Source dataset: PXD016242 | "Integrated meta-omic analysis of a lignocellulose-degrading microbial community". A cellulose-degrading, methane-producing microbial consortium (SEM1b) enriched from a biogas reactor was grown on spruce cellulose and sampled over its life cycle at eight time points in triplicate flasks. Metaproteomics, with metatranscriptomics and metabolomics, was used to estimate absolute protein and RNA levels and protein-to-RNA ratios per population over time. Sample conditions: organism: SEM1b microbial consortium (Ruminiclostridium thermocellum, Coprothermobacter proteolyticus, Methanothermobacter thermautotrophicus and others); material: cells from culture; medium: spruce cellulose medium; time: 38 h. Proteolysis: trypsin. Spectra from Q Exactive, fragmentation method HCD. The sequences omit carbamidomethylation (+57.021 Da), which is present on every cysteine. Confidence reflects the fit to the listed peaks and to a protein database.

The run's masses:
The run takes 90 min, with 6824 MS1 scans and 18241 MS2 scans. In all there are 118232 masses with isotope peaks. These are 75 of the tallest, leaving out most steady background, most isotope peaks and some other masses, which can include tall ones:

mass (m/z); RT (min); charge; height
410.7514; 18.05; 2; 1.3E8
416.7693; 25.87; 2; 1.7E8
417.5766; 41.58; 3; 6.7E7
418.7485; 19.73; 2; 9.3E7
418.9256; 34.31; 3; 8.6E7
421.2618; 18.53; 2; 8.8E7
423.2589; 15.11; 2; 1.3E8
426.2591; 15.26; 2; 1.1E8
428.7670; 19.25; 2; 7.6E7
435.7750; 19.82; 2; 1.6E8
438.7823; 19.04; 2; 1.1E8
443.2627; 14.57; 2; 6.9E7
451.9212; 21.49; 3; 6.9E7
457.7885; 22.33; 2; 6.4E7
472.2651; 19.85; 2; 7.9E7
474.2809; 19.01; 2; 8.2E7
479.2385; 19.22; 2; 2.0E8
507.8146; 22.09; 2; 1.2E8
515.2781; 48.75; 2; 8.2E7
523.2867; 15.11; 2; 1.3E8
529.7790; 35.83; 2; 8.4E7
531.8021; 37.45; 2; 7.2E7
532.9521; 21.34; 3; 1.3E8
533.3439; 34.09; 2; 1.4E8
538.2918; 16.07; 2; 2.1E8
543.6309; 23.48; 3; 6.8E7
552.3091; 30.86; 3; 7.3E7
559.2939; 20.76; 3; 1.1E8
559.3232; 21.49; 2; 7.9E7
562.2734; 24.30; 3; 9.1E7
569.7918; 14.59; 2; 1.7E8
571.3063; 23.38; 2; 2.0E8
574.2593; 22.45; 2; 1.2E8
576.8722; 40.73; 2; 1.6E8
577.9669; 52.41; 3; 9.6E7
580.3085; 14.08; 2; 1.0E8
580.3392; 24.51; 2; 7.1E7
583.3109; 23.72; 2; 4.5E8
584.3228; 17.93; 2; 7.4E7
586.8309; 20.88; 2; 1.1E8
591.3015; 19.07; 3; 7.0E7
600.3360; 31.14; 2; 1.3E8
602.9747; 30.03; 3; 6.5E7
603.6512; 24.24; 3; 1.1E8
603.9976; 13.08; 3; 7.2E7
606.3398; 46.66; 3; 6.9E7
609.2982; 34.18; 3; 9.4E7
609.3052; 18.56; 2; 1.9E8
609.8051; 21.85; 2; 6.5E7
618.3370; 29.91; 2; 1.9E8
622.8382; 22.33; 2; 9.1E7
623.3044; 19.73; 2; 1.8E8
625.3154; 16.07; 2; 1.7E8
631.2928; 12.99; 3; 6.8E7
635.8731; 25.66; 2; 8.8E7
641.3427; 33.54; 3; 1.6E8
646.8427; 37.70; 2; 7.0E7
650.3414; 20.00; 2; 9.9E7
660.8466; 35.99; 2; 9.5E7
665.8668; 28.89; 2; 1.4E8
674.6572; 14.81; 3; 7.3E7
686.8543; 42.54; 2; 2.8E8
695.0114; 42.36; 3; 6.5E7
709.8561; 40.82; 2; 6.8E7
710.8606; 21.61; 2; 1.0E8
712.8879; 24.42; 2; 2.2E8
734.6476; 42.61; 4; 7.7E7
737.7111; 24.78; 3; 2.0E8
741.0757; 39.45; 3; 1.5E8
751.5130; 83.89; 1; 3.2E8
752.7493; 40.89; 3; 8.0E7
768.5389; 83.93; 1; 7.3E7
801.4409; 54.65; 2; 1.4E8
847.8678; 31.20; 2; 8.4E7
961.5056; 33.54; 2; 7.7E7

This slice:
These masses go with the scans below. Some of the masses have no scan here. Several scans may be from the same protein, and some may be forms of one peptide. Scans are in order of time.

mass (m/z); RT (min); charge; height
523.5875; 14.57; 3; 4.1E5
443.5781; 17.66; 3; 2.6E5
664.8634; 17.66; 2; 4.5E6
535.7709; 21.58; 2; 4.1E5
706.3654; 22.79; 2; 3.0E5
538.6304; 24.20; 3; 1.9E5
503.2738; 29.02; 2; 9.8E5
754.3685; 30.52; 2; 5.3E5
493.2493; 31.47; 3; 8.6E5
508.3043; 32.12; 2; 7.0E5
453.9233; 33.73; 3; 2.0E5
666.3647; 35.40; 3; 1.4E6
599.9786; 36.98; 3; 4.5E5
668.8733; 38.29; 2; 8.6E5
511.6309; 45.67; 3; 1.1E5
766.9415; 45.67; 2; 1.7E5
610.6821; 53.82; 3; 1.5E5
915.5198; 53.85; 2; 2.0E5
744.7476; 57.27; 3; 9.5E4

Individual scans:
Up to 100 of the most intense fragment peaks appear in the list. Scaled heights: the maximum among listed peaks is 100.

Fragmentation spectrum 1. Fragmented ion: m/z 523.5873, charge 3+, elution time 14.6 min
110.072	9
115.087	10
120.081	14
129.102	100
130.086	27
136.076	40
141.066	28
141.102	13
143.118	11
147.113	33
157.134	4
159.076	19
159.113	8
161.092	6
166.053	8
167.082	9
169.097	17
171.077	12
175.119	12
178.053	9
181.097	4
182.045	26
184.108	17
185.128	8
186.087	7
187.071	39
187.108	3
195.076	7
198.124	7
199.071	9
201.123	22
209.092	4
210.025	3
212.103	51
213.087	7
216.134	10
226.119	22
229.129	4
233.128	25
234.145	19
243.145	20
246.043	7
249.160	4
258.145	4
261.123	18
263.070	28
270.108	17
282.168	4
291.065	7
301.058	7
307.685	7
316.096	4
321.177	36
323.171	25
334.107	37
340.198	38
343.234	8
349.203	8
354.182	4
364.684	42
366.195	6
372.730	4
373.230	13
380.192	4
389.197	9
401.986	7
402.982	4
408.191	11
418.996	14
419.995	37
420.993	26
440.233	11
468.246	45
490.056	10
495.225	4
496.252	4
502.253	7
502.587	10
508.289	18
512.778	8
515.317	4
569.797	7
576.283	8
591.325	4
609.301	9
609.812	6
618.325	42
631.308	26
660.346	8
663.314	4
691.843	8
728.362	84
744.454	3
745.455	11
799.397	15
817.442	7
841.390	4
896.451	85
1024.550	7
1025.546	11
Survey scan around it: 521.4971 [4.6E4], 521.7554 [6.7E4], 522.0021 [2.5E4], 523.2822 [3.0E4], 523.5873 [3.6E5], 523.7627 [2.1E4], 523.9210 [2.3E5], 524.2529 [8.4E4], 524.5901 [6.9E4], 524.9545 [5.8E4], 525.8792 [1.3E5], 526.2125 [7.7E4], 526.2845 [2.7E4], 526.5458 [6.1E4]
Marked peaks: 147.113 [y1 +K]; 234.145 [y2 +S]; 321.177 [y3 +S]; 161.092 [y3^2+]; 468.246 [y4 +F]; 631.308 [y5 +Y]; 728.362 [y6 +P]; 364.684 [y6^2+]; 799.397 [y7 +A]; 896.451 [y8 +P]; 1024.550 [y9 +K]; 512.778 [y9^2+]; 569.797 [y10^2+ +N]; 618.325 [y11^2+ +P]; 691.843 [y12^2+ +M(+15.99)]; 187.071 [b2 +AD]; 334.107 [b3 +M(+15.99)]; 841.390 [b8]; 129.102 [y1-H2O]; 130.086 [y1-NH3]; 216.134 [y2-H2O]; 609.812 [y11-NH3^2+]; 270.108 [b3-CH4SO]; 316.096 [b3-H2O]; 609.301 [b6-CH4SO]; 159.076 [a2]; 502.253 [parent-CH4SO^3+]; 141.102 [internal PA-CO]; 169.097 [internal PA]; 184.108 [internal PN-CO]; 212.103 [internal PN]; 233.128 [internal PY-CO]; 243.145 [internal NK]; 261.123 [internal PY]; 263.070 [internal DM(+15.99)]; 340.198 [internal PNK]; 408.191 [internal PYF]; 495.225 [internal PYFS]; 508.289 [internal PNKPA]; 576.283 [internal PAPYF]; 663.314 [internal PAPYFS]; 120.081 [imm F]; 136.076 [imm Y]; 502.587 [parent-CH4SO^3+ iso1]
Candidates, best first:
1) ADM(+15.99)PNKPAPYFSSK - high, 99%
Protein: Tryptophan synthase beta chain (trpB, A3DER4, Acetivibrio thermocellus)

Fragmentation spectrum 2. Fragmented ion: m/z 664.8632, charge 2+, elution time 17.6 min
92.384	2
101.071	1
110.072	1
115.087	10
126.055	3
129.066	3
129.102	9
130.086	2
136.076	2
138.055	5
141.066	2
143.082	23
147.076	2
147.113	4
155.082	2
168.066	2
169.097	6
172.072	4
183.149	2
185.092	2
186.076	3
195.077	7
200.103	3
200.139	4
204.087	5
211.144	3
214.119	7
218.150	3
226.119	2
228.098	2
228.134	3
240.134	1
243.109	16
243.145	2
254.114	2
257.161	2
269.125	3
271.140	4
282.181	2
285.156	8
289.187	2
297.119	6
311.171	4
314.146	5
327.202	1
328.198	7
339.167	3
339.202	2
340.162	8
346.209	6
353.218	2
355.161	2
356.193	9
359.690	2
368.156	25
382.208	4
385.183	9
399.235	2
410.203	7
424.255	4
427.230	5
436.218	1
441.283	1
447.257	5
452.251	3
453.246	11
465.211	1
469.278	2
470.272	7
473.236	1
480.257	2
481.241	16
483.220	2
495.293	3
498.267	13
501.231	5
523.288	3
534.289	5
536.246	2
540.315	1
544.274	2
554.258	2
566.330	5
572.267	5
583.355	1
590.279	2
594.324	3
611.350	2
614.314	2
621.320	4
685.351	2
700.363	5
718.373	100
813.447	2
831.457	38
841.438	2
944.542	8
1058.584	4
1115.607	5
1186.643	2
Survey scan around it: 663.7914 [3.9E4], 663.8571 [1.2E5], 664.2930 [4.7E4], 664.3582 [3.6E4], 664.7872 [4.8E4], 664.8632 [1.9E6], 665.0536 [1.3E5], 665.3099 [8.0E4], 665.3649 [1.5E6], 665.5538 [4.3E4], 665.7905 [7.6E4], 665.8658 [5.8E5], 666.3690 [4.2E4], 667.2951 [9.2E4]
Marked peaks: 147.113 [y1 +K]; 218.150 [y2 +A]; 289.187 [y3 +A]; 346.209 [y4 +G]; 447.257 [y5 +T]; 534.289 [y6 +S]; 621.320 [y7 +S]; 718.373 [y8 +P]; 359.690 [y8^2+]; 831.457 [y9 +I]; 944.542 [y10 +I]; 1058.584 [y11 +N]; 1115.607 [y12 +G]; 1186.643 [y13 +A]; 143.082 [b2 +AA]; 214.119 [b3 +A]; 271.140 [b4 +G]; 385.183 [b5 +N]; 498.267 [b6 +I]; 611.350 [b7 +I]; 129.102 [y1-H2O]; 130.086 [y1-NH3]; 200.139 [y2-H2O]; 328.198 [y4-H2O]; 700.363 [y8-H2O]; 813.447 [y9-H2O]; 368.156 [b5-NH3]; 480.257 [b6-H2O]; 481.241 [b6-NH3]; 594.324 [b7-NH3]; 115.087 [a2]; 243.145 [a4]; 470.272 [a6]; 583.355 [a7]; 101.071 [internal AG-CO]; 129.066 [internal AG]; 172.072 [internal GN]; 183.149 [internal IP-CO]; 185.092 [internal PS]; 200.103 [internal AAG]; 211.144 [internal IP]; 228.134 [internal NI]; 243.109 [internal AGN]; 285.156 [internal GNI]; 314.146 [internal AAGN]; 356.193 [internal AGNI]; 501.231 [internal PSSTGA]
Candidates, best first:
1) AAAGNIIPSSTGAAK - high, 99%
Protein: Glyceraldehyde-3-phosphate dehydrogenase (Cthe_0137, A3DBP9, Acetivibrio thermocellus)

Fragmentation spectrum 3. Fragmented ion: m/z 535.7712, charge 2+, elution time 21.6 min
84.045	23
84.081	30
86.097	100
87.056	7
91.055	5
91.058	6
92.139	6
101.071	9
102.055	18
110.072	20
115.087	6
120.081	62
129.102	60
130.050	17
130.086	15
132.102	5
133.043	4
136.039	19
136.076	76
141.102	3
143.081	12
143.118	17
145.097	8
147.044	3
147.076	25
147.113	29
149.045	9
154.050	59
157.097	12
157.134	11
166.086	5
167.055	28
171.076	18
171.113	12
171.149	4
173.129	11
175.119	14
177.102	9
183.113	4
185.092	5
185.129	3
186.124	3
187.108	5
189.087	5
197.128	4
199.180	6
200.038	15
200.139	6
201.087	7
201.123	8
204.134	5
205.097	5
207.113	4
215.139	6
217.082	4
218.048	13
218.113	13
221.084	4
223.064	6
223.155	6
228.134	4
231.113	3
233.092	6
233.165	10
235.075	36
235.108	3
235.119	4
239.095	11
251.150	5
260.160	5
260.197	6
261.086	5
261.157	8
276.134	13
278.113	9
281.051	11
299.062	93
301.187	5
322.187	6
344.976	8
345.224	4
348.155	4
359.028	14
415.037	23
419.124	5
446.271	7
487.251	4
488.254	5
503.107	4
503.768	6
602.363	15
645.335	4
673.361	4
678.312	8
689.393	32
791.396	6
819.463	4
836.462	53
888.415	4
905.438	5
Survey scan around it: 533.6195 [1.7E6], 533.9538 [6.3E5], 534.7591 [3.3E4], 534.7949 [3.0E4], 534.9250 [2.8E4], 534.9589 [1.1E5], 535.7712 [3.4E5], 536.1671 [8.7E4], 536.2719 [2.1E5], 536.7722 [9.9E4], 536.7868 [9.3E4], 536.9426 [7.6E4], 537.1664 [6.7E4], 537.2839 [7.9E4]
Marked peaks: 175.119 [y1 +R]; 345.224 [y3 +GL]; 446.271 [y4 +T]; 602.363 [y6 +GV]; 689.393 [y7 +S]; 836.462 [y8 +F]; 235.075 [b2 +SM(+15.99)]; 171.076 [b2-CH4SO]; 503.768 [parent-CH4SO^2+]; 86.097 [imm L/I]; 120.081 [imm F]
Candidates, best first:
1) SM(+15.99)FSGVTGLR - high, 99%
Protein: Flagellar hook protein FlgE (flgE, L0RYH8, Tepidanaerobacter acetatoxydans)

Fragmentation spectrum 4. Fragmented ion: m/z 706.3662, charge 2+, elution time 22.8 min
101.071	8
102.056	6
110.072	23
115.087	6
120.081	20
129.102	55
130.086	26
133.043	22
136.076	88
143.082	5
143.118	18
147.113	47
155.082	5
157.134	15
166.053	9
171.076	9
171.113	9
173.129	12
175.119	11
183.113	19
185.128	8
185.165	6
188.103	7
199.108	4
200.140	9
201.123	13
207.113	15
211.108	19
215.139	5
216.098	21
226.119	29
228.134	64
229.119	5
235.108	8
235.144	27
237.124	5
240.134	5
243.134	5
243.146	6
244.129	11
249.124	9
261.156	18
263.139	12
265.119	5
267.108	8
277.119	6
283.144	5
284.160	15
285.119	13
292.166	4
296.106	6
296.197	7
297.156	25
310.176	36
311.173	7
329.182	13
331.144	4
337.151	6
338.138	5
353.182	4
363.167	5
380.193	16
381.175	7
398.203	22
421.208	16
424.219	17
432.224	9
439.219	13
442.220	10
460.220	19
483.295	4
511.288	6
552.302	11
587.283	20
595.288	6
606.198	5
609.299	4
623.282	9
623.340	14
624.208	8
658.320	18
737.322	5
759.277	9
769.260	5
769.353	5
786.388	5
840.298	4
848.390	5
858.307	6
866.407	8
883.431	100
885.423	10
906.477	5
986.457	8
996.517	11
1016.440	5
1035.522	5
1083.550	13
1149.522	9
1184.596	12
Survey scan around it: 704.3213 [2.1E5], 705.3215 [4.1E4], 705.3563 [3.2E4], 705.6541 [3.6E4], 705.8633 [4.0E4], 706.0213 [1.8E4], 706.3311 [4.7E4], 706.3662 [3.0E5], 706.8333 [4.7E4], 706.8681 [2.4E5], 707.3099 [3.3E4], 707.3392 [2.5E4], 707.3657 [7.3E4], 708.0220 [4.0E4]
Marked peaks: 147.113 [y1 +K]; 261.156 [y2 +N]; 424.219 [y3 +Y]; 587.283 [y4 +Y]; 658.320 [y5 +A]; 883.431 [y7 +PQ]; 442.220 [y7^2+]; 996.517 [y8 +L]; 1083.550 [y9 +S]; 1184.596 [y10 +T]; 228.134 [b2 +LN]; 329.182 [b3 +T]; 129.102 [y1-H2O]; 130.086 [y1-NH3]; 243.146 [y2-H2O]; 244.129 [y2-NH3]; 769.353 [y6-NH3]; 866.407 [y7-NH3]; 211.108 [b2-NH3]; 311.173 [b3-H2O]; 398.203 [b4-H2O]; 511.288 [b5-H2O]; 200.140 [a2]; 173.129 [internal SL-CO]; 183.113 [internal SL-H2O]; 188.103 [internal NT-CO]; 201.123 [internal SL]; 207.113 [internal AY-CO]; 216.098 [internal NT]; 226.119 [internal PQ]; 235.108 [internal AY]; 297.156 [internal PQA]; 363.167 [internal QAY]; 460.220 [internal PQAY]; 623.282 [internal PQAYY]; 737.322 [internal PQAYYN]; 101.071 [imm Q]; 136.076 [imm Y]
Candidates, best first:
1) LNTSLPQAYYNK - high, 99%
Protein: Tryptophan synthase beta chain (trpB, A3DER4, Acetivibrio thermocellus)

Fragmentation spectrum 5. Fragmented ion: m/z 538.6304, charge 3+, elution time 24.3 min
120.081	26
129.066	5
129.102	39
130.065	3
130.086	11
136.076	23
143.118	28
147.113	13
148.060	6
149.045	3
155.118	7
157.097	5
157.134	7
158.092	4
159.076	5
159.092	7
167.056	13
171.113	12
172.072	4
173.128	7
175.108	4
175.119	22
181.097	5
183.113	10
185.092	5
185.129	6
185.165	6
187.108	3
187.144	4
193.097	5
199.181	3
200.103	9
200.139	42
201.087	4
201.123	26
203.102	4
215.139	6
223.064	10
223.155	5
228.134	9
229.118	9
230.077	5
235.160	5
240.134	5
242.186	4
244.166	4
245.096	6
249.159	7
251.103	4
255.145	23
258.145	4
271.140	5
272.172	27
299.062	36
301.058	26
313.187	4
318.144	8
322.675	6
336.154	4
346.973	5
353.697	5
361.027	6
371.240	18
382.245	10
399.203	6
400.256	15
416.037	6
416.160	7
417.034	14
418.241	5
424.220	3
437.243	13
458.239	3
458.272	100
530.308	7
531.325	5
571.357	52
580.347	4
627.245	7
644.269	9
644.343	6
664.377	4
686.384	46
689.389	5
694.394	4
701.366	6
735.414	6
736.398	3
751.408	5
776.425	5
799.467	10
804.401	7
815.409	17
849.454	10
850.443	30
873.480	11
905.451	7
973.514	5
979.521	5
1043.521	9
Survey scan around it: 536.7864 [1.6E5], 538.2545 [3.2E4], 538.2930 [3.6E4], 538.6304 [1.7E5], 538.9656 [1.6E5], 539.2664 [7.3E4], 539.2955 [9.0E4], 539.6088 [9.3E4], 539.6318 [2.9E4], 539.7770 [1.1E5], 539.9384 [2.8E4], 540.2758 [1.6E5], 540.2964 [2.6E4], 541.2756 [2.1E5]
Marked peaks: 175.119 [y1 +R]; 272.172 [y2 +P]; 371.240 [y3 +V]; 458.272 [y4 +S]; 571.357 [y5 +I]; 686.384 [y6 +D]; 799.467 [y7 +L]; 242.186 [b2 +KL]; 400.256 [b4 +GT]; 249.159 [b5^2+ +P]; 644.343 [b6 +M(+15.99)]; 322.675 [b6^2+]; 701.366 [b7 +G]; 815.409 [b8 +N]; 1043.521 [b10 +LD]; 158.092 [y1-NH3]; 255.145 [y2-NH3]; 382.245 [b4-H2O]; 580.347 [b6-CH4SO]; 751.408 [b8-CH4SO]; 399.203 [b8-H2O^2+]; 979.521 [b10-CH4SO]; 416.160 [internal PM(+15.99)GN]; 644.269 [internal PM(+15.99)GNLD]
Candidates, best first:
1) KLGTPM(+15.99)GNLDISVPR - high, 99%
Protein: Mutator family transposase (Cst_c03830, L7VP39, Thermoclostridium stercorarium)

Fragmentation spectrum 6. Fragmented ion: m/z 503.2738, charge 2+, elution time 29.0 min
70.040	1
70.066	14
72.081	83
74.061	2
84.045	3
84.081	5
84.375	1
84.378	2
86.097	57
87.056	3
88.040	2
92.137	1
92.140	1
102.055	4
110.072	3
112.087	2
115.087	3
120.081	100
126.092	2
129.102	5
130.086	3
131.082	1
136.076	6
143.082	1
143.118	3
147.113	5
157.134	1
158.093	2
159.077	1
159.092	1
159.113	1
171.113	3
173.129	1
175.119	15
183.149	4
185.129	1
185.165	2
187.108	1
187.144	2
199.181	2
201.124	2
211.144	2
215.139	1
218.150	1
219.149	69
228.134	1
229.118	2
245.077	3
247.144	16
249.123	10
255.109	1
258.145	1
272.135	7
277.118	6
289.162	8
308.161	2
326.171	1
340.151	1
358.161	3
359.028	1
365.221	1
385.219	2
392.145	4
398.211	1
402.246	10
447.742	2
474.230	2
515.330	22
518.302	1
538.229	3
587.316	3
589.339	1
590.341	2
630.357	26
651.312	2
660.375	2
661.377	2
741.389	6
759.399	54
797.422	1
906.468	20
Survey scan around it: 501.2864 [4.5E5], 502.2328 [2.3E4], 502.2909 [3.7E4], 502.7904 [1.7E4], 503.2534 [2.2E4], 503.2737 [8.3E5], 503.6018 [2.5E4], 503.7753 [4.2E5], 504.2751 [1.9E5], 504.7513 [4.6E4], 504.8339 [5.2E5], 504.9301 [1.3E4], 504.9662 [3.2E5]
Marked peaks: 175.119 [y1 +R]; 289.162 [y2 +N]; 402.246 [y3 +I]; 515.330 [y4 +L]; 630.357 [y5 +D]; 759.399 [y6 +E]; 906.468 [y7 +F]; 247.144 [b2 +VF]; 158.093 [y1-NH3]; 272.135 [y2-NH3]; 385.219 [y3-NH3]; 741.389 [y6-H2O]; 219.149 [a2]; 201.124 [internal DL-CO]; 228.134 [internal IN]; 229.118 [internal DL]; 245.077 [internal ED]; 249.123 [internal FE-CO]; 277.118 [internal FE]; 340.151 [internal EDL-H2O]; 358.161 [internal EDL]; 392.145 [internal FED]; 72.081 [imm V]; 84.045 [imm E-H2O]; 86.097 [imm L/I]; 87.056 [imm N]; 88.040 [imm D]; 102.055 [imm E]; 112.087 [imm R-NH3]; 120.081 [imm F]
Candidates, best first:
1) VFEDLINR - high, 99%
Protein: Mutator family transposase (Cst_c03830, L7VP39, Thermoclostridium stercorarium)

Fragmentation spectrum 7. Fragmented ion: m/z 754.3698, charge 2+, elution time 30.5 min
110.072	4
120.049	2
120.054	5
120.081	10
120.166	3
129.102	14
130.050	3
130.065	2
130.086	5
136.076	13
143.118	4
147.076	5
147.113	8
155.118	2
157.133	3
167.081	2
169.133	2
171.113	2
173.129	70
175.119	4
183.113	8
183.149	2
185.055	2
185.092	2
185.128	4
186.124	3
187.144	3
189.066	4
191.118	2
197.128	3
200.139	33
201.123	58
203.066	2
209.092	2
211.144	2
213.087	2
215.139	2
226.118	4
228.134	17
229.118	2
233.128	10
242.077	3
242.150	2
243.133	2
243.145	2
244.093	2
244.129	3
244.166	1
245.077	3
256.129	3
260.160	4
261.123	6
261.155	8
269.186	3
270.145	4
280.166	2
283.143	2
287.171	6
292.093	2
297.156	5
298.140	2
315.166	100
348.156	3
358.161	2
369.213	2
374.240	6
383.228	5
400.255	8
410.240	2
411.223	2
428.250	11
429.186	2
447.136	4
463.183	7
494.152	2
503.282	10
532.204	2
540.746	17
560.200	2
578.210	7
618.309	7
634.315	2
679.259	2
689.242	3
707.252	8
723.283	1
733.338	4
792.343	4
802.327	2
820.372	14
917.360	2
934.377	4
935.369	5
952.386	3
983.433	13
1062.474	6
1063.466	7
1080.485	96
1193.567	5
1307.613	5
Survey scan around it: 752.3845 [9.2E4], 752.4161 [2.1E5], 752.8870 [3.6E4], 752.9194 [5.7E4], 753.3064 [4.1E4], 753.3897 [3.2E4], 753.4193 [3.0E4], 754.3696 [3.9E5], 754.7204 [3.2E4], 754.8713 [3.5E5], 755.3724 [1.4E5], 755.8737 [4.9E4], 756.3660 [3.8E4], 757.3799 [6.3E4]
Marked peaks: 147.113 [y1 +K]; 261.155 [y2 +N]; 374.240 [y3 +L]; 503.282 [y4 +E]; 618.309 [y5 +D]; 733.338 [y6 +D]; 820.372 [y7 +S]; 983.433 [y8 +Y]; 1080.485 [y9 +P]; 540.746 [y9^2+]; 1193.567 [y10 +L]; 1307.613 [y11 +N]; 201.123 [b2 +SL]; 315.166 [b3 +N]; 428.250 [b4 +L]; 129.102 [y1-H2O]; 130.086 [y1-NH3]; 243.145 [y2-H2O]; 244.129 [y2-NH3]; 1062.474 [y9-H2O]; 1063.466 [y9-NH3]; 183.113 [b2-H2O]; 297.156 [b3-H2O]; 298.140 [b3-NH3]; 410.240 [b4-H2O]; 411.223 [b4-NH3]; 173.129 [a2]; 287.171 [a3]; 400.255 [a4]; 183.149 [internal LP-CO]; 185.055 [internal SD-H2O]; 200.139 [internal LN-CO]; 203.066 [internal SD]; 211.144 [internal LP]; 215.139 [internal EL-CO]; 228.134 [internal LN]; 233.128 [internal PY-CO]; 243.133 [internal EL]; 245.077 [internal DE]; 261.123 [internal PY]; 348.156 [internal PYS]; 358.161 [internal DEL]; 447.136 [internal SDDE]; 463.183 [internal PYSD]; 578.210 [internal PYSDD]; 707.252 [internal PYSDDE]; 136.076 [imm Y]
Candidates, best first:
1) SLNLPYSDDELNK - high, 99%
Protein: Mutator family transposase (Cst_c03830, L7VP39, Thermoclostridium stercorarium)

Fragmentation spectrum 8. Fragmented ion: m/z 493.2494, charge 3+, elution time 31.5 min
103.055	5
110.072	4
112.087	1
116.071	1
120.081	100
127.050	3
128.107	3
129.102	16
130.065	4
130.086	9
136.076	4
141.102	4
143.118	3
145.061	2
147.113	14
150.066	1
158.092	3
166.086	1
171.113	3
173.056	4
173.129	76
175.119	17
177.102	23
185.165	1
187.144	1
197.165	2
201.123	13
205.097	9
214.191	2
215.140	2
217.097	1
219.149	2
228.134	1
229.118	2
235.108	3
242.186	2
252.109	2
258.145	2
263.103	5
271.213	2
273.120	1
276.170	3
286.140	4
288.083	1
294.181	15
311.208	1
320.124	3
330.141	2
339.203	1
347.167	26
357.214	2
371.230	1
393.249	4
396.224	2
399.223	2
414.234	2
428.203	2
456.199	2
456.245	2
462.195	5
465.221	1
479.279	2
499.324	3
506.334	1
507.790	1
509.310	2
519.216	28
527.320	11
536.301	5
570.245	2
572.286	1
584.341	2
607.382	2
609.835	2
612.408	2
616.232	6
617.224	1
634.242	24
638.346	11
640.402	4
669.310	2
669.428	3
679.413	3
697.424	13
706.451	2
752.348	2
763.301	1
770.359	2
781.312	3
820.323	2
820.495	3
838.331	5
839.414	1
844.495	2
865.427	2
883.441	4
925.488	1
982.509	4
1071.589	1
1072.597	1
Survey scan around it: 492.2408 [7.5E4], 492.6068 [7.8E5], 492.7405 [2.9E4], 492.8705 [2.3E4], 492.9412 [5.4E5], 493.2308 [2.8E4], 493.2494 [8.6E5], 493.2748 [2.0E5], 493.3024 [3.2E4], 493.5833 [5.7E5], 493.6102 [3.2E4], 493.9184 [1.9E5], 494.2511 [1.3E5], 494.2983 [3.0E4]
Marked peaks: 175.119 [y1 +R]; 347.167 [y3 +GD]; 462.195 [y4 +D]; 519.216 [y5 +G]; 634.242 [y6 +D]; 781.312 [y7 +F]; 838.331 [y8 +G]; 242.186 [b2 +KL]; 357.214 [b3 +D]; 527.320 [b5 +LG]; 640.402 [b6 +I]; 697.424 [b7 +G]; 844.495 [b8 +F]; 158.092 [y1-NH3]; 273.120 [y2-NH3]; 330.141 [y3-NH3]; 616.232 [y6-H2O]; 763.301 [y7-H2O]; 820.323 [y8-H2O]; 339.203 [b3-H2O]; 509.310 [b5-H2O]; 679.413 [b7-H2O]; 414.234 [b8-NH3^2+]; 214.191 [a2]; 499.324 [a5]; 612.408 [a6]; 669.428 [a7]; 143.118 [internal LG-CO]; 145.061 [internal DG-CO]; 171.113 [internal LG]; 173.056 [internal DG]; 177.102 [internal GF-CO]; 201.123 [internal LD-CO]; 205.097 [internal GF]; 228.134 [internal GIG]; 229.118 [internal LD]; 235.108 [internal FD-CO]; 263.103 [internal FD]; 286.140 [internal DLG]; 288.083 [internal DGD]; 320.124 [internal GFD]; 399.223 [internal LDLG]; 112.087 [imm R-NH3]; 120.081 [imm F]
Candidates, best first:
1) KLDLGIGFDGDGDR - medium, 70%
2) KLDLGLGFDGDGDR - very low, 25%
I/L variants: identical fragment masses.
Protein: Phosphomannomutase/phosphoglucomutase (PMM /PGM) (COPRO5265_0166, B5Y6Y9, Coprothermobacter proteolyticus)

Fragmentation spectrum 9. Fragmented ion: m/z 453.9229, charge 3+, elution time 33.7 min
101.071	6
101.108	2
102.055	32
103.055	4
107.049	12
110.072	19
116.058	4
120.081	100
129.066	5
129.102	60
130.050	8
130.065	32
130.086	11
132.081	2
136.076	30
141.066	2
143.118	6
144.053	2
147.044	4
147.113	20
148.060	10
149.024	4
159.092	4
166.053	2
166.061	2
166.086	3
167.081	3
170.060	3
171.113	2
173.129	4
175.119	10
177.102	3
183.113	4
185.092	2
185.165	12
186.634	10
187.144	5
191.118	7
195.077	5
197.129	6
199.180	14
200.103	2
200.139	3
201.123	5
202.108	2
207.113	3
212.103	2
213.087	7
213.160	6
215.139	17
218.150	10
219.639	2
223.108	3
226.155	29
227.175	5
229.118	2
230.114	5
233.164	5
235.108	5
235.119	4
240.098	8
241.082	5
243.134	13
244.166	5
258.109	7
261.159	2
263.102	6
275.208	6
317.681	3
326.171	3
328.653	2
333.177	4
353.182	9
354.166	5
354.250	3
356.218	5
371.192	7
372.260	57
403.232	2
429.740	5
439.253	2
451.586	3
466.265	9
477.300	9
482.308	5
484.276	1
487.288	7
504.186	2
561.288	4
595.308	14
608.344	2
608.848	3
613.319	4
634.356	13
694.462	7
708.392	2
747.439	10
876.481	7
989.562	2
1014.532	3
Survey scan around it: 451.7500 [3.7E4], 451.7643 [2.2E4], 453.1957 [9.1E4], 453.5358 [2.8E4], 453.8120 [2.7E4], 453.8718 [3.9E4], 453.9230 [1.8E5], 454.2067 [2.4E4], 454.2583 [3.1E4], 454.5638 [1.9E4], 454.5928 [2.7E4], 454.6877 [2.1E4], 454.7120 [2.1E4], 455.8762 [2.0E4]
Marked peaks: none
Candidates, best first: unassigned

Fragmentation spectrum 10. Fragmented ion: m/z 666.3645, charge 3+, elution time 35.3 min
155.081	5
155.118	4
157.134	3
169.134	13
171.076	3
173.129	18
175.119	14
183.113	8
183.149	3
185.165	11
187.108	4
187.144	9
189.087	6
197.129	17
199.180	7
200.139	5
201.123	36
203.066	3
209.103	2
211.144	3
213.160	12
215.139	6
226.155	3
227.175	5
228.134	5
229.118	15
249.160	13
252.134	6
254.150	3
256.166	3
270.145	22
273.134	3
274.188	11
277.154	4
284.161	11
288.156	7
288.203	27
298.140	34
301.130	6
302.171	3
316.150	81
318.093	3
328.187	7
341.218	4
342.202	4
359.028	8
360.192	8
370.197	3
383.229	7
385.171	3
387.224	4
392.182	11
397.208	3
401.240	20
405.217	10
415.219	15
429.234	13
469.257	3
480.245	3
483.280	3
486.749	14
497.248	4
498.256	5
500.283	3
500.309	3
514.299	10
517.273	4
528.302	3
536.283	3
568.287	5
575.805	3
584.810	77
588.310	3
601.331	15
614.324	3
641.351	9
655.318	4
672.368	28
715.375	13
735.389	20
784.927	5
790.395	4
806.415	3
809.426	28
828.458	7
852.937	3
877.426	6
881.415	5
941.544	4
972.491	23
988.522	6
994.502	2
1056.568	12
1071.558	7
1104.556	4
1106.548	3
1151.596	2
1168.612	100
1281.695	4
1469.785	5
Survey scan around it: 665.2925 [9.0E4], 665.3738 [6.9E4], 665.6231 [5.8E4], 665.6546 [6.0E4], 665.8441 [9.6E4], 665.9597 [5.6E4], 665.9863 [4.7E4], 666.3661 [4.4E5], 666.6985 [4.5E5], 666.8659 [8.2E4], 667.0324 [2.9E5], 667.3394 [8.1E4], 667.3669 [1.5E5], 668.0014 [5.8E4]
Marked peaks: 175.119 [y1 +R]; 288.203 [y2 +I]; 514.299 [y4 +PE]; 601.331 [y5 +S]; 672.368 [y6 +A]; 809.426 [y7 +H]; 405.217 [y7^2+]; 972.491 [y8 +Y]; 486.749 [y8^2+]; 1071.558 [y9 +V]; 536.283 [y9^2+]; 1168.612 [y10 +P]; 584.810 [y10^2+]; 1281.695 [y11 +I]; 641.351 [y11^2+]; 1469.785 [y13 +ST]; 735.389 [y13^2+]; 784.927 [y14^2+ +V]; 201.123 [b2 +LS]; 316.150 [b3 +D]; 429.234 [b4 +L]; 528.302 [b5 +V]; 575.805 [y10-H2O^2+]; 183.113 [b2-H2O]; 298.140 [b3-H2O]; 173.129 [a2]; 288.156 [a3]; 401.240 [a4]; 500.309 [a5]; 169.134 [internal PV-CO]; 171.076 [internal ST-H2O]; 183.149 [internal IP-CO]; 185.165 [internal LV-CO]; 187.108 [internal VS]; 187.144 [internal TI-CO]; 189.087 [internal ST]; 197.129 [internal PV]; 203.066 [internal SD]; 209.103 [internal HA]; 211.144 [internal IP]; 213.160 [internal LV]; 215.139 [internal TI]; 229.118 [internal DL]; 273.134 [internal YH-CO]; 284.161 [internal STI-H2O]; 301.130 [internal YH]; 302.171 [internal STI]; 328.187 [internal DLV]; 360.192 [internal PVY]; 385.171 [internal ASPE]; 415.219 [internal SDLV]; 497.248 [internal PVYH]; 568.287 [internal PVYHA]; 655.318 [internal PVYHAS]
Candidates, best first:
1) LSDLVSTIPVYHASPEIR - high, 99%
Protein: Phosphomannomutase/phosphoglucomutase (PMM /PGM) (COPRO5265_0166, B5Y6Y9, Coprothermobacter proteolyticus)

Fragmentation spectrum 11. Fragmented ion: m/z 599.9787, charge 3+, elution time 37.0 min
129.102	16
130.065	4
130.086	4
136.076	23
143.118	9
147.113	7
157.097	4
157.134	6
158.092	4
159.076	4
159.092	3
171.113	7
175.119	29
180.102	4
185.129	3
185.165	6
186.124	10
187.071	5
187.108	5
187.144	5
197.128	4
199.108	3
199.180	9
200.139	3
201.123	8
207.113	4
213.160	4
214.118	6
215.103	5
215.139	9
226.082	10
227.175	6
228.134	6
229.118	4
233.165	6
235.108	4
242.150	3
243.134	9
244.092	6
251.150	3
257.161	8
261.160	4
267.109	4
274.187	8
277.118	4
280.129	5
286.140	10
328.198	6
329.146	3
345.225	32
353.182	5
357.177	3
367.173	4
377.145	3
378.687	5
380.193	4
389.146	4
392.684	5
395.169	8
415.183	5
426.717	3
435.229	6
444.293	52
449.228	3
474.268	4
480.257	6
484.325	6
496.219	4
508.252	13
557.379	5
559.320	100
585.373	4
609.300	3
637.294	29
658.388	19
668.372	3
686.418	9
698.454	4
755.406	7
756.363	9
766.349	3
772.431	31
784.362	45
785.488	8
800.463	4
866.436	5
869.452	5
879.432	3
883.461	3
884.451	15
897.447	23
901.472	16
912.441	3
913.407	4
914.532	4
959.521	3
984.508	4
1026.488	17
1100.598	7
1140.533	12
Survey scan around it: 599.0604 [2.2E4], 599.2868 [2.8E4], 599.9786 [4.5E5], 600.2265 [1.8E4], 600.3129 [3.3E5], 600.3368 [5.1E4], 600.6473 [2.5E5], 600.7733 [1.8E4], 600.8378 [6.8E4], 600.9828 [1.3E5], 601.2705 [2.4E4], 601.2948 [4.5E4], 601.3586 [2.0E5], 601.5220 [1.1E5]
Marked peaks: 175.119 [y1 +R]; 274.187 [y2 +V]; 345.225 [y3 +A]; 444.293 [y4 +V]; 559.320 [y5 +D]; 658.388 [y6 +V]; 772.431 [y7 +N]; 901.472 [y8 +E]; 395.169 [b4]; 508.252 [b5 +L]; 637.294 [b6 +E]; 784.362 [b7 +F]; 392.684 [b7^2+]; 897.447 [b8 +L]; 449.228 [b8^2+]; 1026.488 [b9 +E]; 1140.533 [b10 +N]; 158.092 [y1-NH3]; 257.161 [y2-NH3]; 328.198 [y3-NH3]; 755.406 [y7-NH3]; 883.461 [y8-H2O]; 884.451 [y8-NH3]; 766.349 [b7-H2O]; 879.432 [b8-H2O]; 367.173 [a4]; 480.257 [a5]; 609.300 [a6]; 756.363 [a7]; 869.452 [a8]; 143.118 [internal VA-CO]; 171.113 [internal VA]; 186.124 [internal NV-CO]; 187.108 [internal VD-CO]; 214.118 [internal NV]; 215.103 [internal VD]; 215.139 [internal LE-CO]; 226.082 [internal EN-H2O]; 233.165 [internal FL-CO]; 243.134 [internal LE]; 244.092 [internal EN]; 251.150 [internal HL]; 261.160 [internal FL]; 267.109 [internal EH]; 277.118 [internal EF]; 286.140 [internal DVA]; 329.146 [internal NVD]; 357.177 [internal LEN]; 380.193 [internal EHL]
Candidates, best first:
1) GAEHLEFLENVDVAVR - high, 99%
Protein: MurF, putative (COPRO5265_0672, B5Y8C3, Coprothermobacter proteolyticus)

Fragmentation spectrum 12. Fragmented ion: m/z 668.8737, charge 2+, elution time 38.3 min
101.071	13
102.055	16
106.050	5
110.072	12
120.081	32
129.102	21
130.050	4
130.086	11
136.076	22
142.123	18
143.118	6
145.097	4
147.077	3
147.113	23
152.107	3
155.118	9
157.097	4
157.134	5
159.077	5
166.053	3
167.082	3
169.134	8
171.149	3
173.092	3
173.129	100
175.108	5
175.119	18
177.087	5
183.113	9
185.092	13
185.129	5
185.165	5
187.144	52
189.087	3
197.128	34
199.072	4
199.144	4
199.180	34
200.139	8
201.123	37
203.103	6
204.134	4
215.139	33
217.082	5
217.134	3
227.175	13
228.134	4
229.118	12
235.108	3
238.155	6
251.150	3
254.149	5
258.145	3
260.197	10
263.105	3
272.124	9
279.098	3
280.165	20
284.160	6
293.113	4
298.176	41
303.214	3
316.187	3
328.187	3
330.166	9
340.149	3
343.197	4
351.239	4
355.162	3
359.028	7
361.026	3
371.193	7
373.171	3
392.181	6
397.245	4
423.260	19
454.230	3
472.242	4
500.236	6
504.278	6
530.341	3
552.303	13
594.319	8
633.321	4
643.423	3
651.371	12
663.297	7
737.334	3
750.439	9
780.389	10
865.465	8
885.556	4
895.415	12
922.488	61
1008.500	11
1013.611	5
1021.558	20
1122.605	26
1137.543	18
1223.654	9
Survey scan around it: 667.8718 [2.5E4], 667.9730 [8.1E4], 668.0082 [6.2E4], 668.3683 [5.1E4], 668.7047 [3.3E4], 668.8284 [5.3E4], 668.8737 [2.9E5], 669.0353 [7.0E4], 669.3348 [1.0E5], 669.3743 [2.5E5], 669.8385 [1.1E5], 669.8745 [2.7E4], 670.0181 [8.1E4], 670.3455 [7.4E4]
Marked peaks: 147.113 [y1 +K]; 260.197 [y2 +I]; 423.260 [y3 +Y]; 552.303 [y4 +E]; 651.371 [y5 +V]; 750.439 [y6 +V]; 865.465 [y7 +D]; 922.488 [y8 +G]; 1021.558 [y9 +V]; 1122.605 [y10 +T]; 1223.654 [y11 +T]; 215.139 [b2 +IT]; 316.187 [b3 +T]; 129.102 [y1-H2O]; 130.086 [y1-NH3]; 197.128 [b2-H2O]; 298.176 [b3-H2O]; 397.245 [b4-H2O]; 187.144 [a2]; 258.145 [internal TVG]; 272.124 [internal VGD]; 328.187 [internal VVE]; 371.193 [internal VGDV]; 373.171 [internal TVGD]; 392.181 [internal VEY]; 102.055 [imm E]; 136.076 [imm Y]
Candidates, best first:
1) ITTVGDVVEYIK - high, 99%
Protein: Acyl carrier protein (acpP, A3DDY8, Acetivibrio thermocellus)

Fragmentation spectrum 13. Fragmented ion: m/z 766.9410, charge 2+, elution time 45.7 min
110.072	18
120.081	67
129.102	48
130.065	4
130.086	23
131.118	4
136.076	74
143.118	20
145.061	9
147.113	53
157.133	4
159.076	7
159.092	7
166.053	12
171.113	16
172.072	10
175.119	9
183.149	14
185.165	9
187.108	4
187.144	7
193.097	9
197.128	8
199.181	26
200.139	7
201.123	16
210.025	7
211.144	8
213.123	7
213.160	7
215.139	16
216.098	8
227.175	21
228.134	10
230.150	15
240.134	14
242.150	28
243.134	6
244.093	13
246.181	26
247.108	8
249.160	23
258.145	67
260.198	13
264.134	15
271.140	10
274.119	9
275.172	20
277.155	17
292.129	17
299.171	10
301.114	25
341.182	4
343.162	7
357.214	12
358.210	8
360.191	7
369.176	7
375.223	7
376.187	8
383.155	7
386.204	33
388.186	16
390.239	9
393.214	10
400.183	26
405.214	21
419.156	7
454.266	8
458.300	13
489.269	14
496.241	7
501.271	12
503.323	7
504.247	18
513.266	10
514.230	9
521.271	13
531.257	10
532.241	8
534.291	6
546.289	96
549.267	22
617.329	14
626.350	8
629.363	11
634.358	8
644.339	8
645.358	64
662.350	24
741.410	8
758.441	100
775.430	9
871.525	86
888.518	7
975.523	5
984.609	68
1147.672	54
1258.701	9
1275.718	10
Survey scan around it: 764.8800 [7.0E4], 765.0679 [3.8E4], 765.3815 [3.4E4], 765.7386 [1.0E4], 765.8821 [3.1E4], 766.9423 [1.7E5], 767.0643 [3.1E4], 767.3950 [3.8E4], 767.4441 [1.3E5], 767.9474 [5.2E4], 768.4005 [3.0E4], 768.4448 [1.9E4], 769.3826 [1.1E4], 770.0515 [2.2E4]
Marked peaks: 147.113 [y1 +K]; 246.181 [y2 +V]; 375.223 [y3 +E]; 489.269 [y4 +N]; 546.289 [y5 +G]; 645.358 [y6 +V]; 758.441 [y7 +L]; 871.525 [y8 +I]; 984.609 [y9 +L]; 1147.672 [y10 +Y]; 145.061 [b2 +SG]; 258.145 [b3 +I]; 386.204 [b4 +Q]; 549.267 [b5 +Y]; 662.350 [b6 +L]; 775.430 [b7 +I]; 888.518 [b8 +L]; 129.102 [y1-H2O]; 130.086 [y1-NH3]; 357.214 [y3-H2O]; 741.410 [y7-NH3]; 1258.701 [y11-NH3]; 629.363 [y11-H2O^2+]; 240.134 [b3-H2O]; 369.176 [b4-NH3]; 531.257 [b5-H2O]; 532.241 [b5-NH3]; 644.339 [b6-H2O]; 230.150 [a3]; 358.210 [a4]; 521.271 [a5]; 634.358 [a6]; 143.118 [internal GI-CO]; 171.113 [internal GI]; 172.072 [internal GN]; 185.165 [internal LV-CO]; 199.181 [internal LI-CO]; 213.160 [internal LV]; 216.098 [internal NE-CO]; 227.175 [internal LI]; 242.150 [internal IQ]; 244.093 [internal NE]; 249.160 [internal YL-CO]; 264.134 [internal QY-CO]; 271.140 [internal VGN]; 277.155 [internal YL]; 292.129 [internal QY]; 299.171 [internal GIQ]; 301.114 [internal GNE]; 343.162 [internal NEV]; 390.239 [internal YLI]; 400.183 [internal VGNE]; 405.214 [internal IQY]; 503.323 [internal YLIL]; 136.076 [imm Y]
Candidates, best first:
1) SGIQYLILVGNEVK - high, 99%
Protein: MurF, putative (COPRO5265_0672, B5Y8C3, Coprothermobacter proteolyticus)

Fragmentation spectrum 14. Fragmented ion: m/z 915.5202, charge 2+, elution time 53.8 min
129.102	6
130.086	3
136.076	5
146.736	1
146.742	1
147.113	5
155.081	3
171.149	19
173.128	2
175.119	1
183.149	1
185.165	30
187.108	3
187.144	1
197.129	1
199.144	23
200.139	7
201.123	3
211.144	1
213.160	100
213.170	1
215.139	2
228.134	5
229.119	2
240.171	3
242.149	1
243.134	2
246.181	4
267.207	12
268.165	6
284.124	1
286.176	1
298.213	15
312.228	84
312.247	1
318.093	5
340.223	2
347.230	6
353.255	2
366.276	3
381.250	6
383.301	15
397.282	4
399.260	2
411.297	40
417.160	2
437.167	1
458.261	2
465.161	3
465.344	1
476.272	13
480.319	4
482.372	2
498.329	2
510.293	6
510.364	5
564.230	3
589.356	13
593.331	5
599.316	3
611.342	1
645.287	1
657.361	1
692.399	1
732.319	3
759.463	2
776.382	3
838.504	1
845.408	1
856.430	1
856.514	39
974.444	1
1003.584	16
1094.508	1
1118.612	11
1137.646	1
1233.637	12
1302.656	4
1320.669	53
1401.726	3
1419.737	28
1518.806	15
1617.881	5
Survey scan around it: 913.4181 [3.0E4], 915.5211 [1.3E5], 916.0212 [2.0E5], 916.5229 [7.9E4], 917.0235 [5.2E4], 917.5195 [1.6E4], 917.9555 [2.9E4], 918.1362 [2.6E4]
Marked peaks: 147.113 [y1 +K]; 246.181 [y2 +V]; 347.230 [y3 +T]; 476.272 [y4 +E]; 589.356 [y5 +I]; 759.463 [y7 +GI]; 856.514 [y8 +P]; 1003.584 [y9 +F]; 1118.612 [y10 +D]; 1233.637 [y11 +D]; 1320.669 [y12 +S]; 1419.737 [y13 +V]; 1518.806 [y14 +V]; 1617.881 [y15 +V]; 213.160 [b2 +VL]; 312.228 [b3 +V]; 411.297 [b4 +V]; 510.364 [b5 +V]; 129.102 [y1-H2O]; 130.086 [y1-NH3]; 458.261 [y4-H2O]; 838.504 [y8-H2O]; 1302.656 [y12-H2O]; 1401.726 [y13-H2O]; 185.165 [a2]; 383.301 [a4]; 482.372 [a5]; 155.081 [internal PG]; 171.149 [internal VV-CO]; 173.128 [internal TV-CO]; 187.108 [internal VS]; 199.144 [internal VV]; 201.123 [internal TV]; 215.139 [internal IE-CO]; 243.134 [internal IE]; 268.165 [internal PGI]; 286.176 [internal VVS]; 298.213 [internal VVV]; 318.093 [internal SDD]; 381.250 [internal PGII]; 417.160 [internal VSDD]; 465.161 [internal SDDF]; 510.293 [internal PGIIE]; 611.342 [internal PGIIET]
Candidates, best first:
1) VLVVVSDDFPGIIETVK - high, 99%
Protein: Mutator family transposase (Cst_c03830, L7VP39, Thermoclostridium stercorarium)

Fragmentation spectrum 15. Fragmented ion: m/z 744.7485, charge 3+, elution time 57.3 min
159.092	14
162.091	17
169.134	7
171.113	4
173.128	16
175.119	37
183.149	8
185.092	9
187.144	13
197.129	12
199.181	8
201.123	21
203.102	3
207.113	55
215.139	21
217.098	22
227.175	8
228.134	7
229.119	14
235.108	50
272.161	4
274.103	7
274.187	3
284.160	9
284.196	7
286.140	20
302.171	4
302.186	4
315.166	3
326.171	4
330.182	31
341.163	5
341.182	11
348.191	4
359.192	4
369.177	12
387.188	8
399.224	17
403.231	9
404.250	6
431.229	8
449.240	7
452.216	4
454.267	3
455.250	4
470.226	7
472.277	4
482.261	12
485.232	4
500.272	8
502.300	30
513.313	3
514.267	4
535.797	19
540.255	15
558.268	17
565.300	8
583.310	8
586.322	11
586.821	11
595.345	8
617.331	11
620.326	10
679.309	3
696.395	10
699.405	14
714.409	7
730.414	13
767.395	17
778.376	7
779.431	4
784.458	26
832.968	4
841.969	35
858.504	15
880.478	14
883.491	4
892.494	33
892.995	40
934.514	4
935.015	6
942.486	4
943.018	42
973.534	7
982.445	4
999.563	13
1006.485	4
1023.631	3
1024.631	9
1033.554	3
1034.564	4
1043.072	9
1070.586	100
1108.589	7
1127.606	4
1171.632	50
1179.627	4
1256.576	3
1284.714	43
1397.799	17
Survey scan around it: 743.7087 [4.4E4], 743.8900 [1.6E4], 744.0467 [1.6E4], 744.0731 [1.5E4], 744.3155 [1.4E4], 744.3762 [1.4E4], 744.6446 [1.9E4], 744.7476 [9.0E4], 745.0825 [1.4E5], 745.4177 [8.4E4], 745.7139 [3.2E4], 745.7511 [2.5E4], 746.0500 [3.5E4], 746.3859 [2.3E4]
Marked peaks: 175.119 [y1 +R]; 403.231 [y3 +LD]; 502.300 [y4 +V]; 617.331 [y5 +D]; 730.414 [y6 +L]; 858.504 [y7 +K]; 973.534 [y8 +D]; 1070.586 [y9 +P]; 535.797 [y9^2+]; 1171.632 [y10 +T]; 586.322 [y10^2+]; 1284.714 [y11 +L]; 1397.799 [y12 +L]; 699.405 [y12^2+]; 784.458 [y14^2+ +GL]; 841.969 [y15^2+ +N(+0.98)]; 892.494 [y16^2+ +T]; 943.018 [y17^2+ +T]; 999.563 [y18^2+ +L]; 1043.072 [y19^2+ +S]; 235.108 [b2 +FS]; 348.191 [b3 +L]; 449.240 [b4 +T]; 832.968 [y15-H2O^2+]; 883.491 [y16-H2O^2+]; 934.514 [y17-NH3^2+]; 1034.564 [y19-NH3^2+]; 217.098 [b2-H2O]; 330.182 [b3-H2O]; 431.229 [b4-H2O]; 207.113 [a2]; 171.113 [internal GL]; 173.128 [internal SL-CO]; 185.092 [internal TT-H2O]; 187.144 [internal LT-CO]; 197.129 [internal LT-H2O]; 199.181 [internal LL-CO]; 201.123 [internal SL]; 203.102 [internal TT]; 215.139 [internal LT]; 227.175 [internal LL]; 229.119 [internal LD]; 274.103 [internal TN(+0.98)G]; 284.160 [internal SLT-H2O]; 284.196 [internal GLL]; 286.140 [internal N(+0.98)GL]; 302.171 [internal SLT]; 341.182 [internal PDK]; 387.188 [internal TN(+0.98)GL]; 399.224 [internal N(+0.98)GLL]; 454.267 [internal PDKL]; 586.821 [y10^2+ iso1]; 892.995 [y16^2+ iso1]; 935.015 [y17-NH3^2+ iso1]
Candidates, best first:
1) FSLTTN(+0.98)GLLLTPDKLDVLDR - high, 99%
Protein: Heme biosynthesis (NirJ-2) family protein (COPRO5265_1094, B5Y9F8, Coprothermobacter proteolyticus)

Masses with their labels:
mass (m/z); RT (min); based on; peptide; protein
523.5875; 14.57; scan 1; ADM(+15.99)PNKPAPYFSSK; trpB
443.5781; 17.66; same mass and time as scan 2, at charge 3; AAAGNIIPSSTGAAK; Glyceraldehyde-3-phosphate dehydrogenase (A3DBP9)
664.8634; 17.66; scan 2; AAAGNIIPSSTGAAK; Glyceraldehyde-3-phosphate dehydrogenase (A3DBP9)
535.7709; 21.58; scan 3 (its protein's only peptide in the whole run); SM(+15.99)FSGVTGLR; flgE (rests on one peptide)
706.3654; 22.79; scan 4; LNTSLPQAYYNK; trpB
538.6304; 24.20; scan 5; KLGTPM(+15.99)GNLDISVPR; Mutator family transposase (L7VP39)
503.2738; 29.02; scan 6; VFEDLINR; Mutator family transposase (L7VP39)
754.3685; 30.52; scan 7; SLNLPYSDDELNK; Mutator family transposase (L7VP39)
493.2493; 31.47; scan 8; KLDLGIGFDGDGDR (I or L uncertain); Phosphomannomutase/phosphoglucomutase (PMM /PGM) (B5Y6Y9)
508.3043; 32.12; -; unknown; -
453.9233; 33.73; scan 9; unknown; -
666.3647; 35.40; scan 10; LSDLVSTIPVYHASPEIR; Phosphomannomutase/phosphoglucomutase (PMM /PGM) (B5Y6Y9)
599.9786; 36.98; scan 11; GAEHLEFLENVDVAVR; MurF, putative (B5Y8C3)
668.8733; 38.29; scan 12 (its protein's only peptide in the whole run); ITTVGDVVEYIK; acpP (rests on one peptide)
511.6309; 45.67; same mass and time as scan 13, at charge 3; SGIQYLILVGNEVK; MurF, putative (B5Y8C3)
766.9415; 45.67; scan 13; SGIQYLILVGNEVK; MurF, putative (B5Y8C3)
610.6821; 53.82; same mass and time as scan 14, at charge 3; VLVVVSDDFPGIIETVK; Mutator family transposase (L7VP39)
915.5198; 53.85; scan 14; VLVVVSDDFPGIIETVK; Mutator family transposase (L7VP39)
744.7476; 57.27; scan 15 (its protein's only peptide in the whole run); FSLTTN(+0.98)GLLLTPDKLDVLDR; Heme biosynthesis (NirJ-2) family protein (B5Y9F8) (rests on one peptide)

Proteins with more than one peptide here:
- Scans 1 and 4: 2 peptides of Tryptophan synthase beta chain (trpB, A3DER4, Acetivibrio thermocellus). These scans cover residues 25-38 and 116-127 of its 454 residues.
- Scans 5, 6, 7 and 14: 4 peptides of Mutator family transposase (Cst_c03830, L7VP39, Thermoclostridium stercorarium). These scans cover residues 68-82, 127-139, 215-222 and 227-243 of its 408 residues.
- Scans 8 and 10: 2 peptides of Phosphomannomutase/phosphoglucomutase (PMM /PGM) (COPRO5265_0166, B5Y6Y9, Coprothermobacter proteolyticus). These scans cover residues 228-241 and 356-373 of its 458 residues.
- Scans 11 and 13: 2 peptides of MurF, putative (COPRO5265_0672, B5Y8C3, Coprothermobacter proteolyticus). These scans cover residues 182-197 and 367-380 of its 440 residues.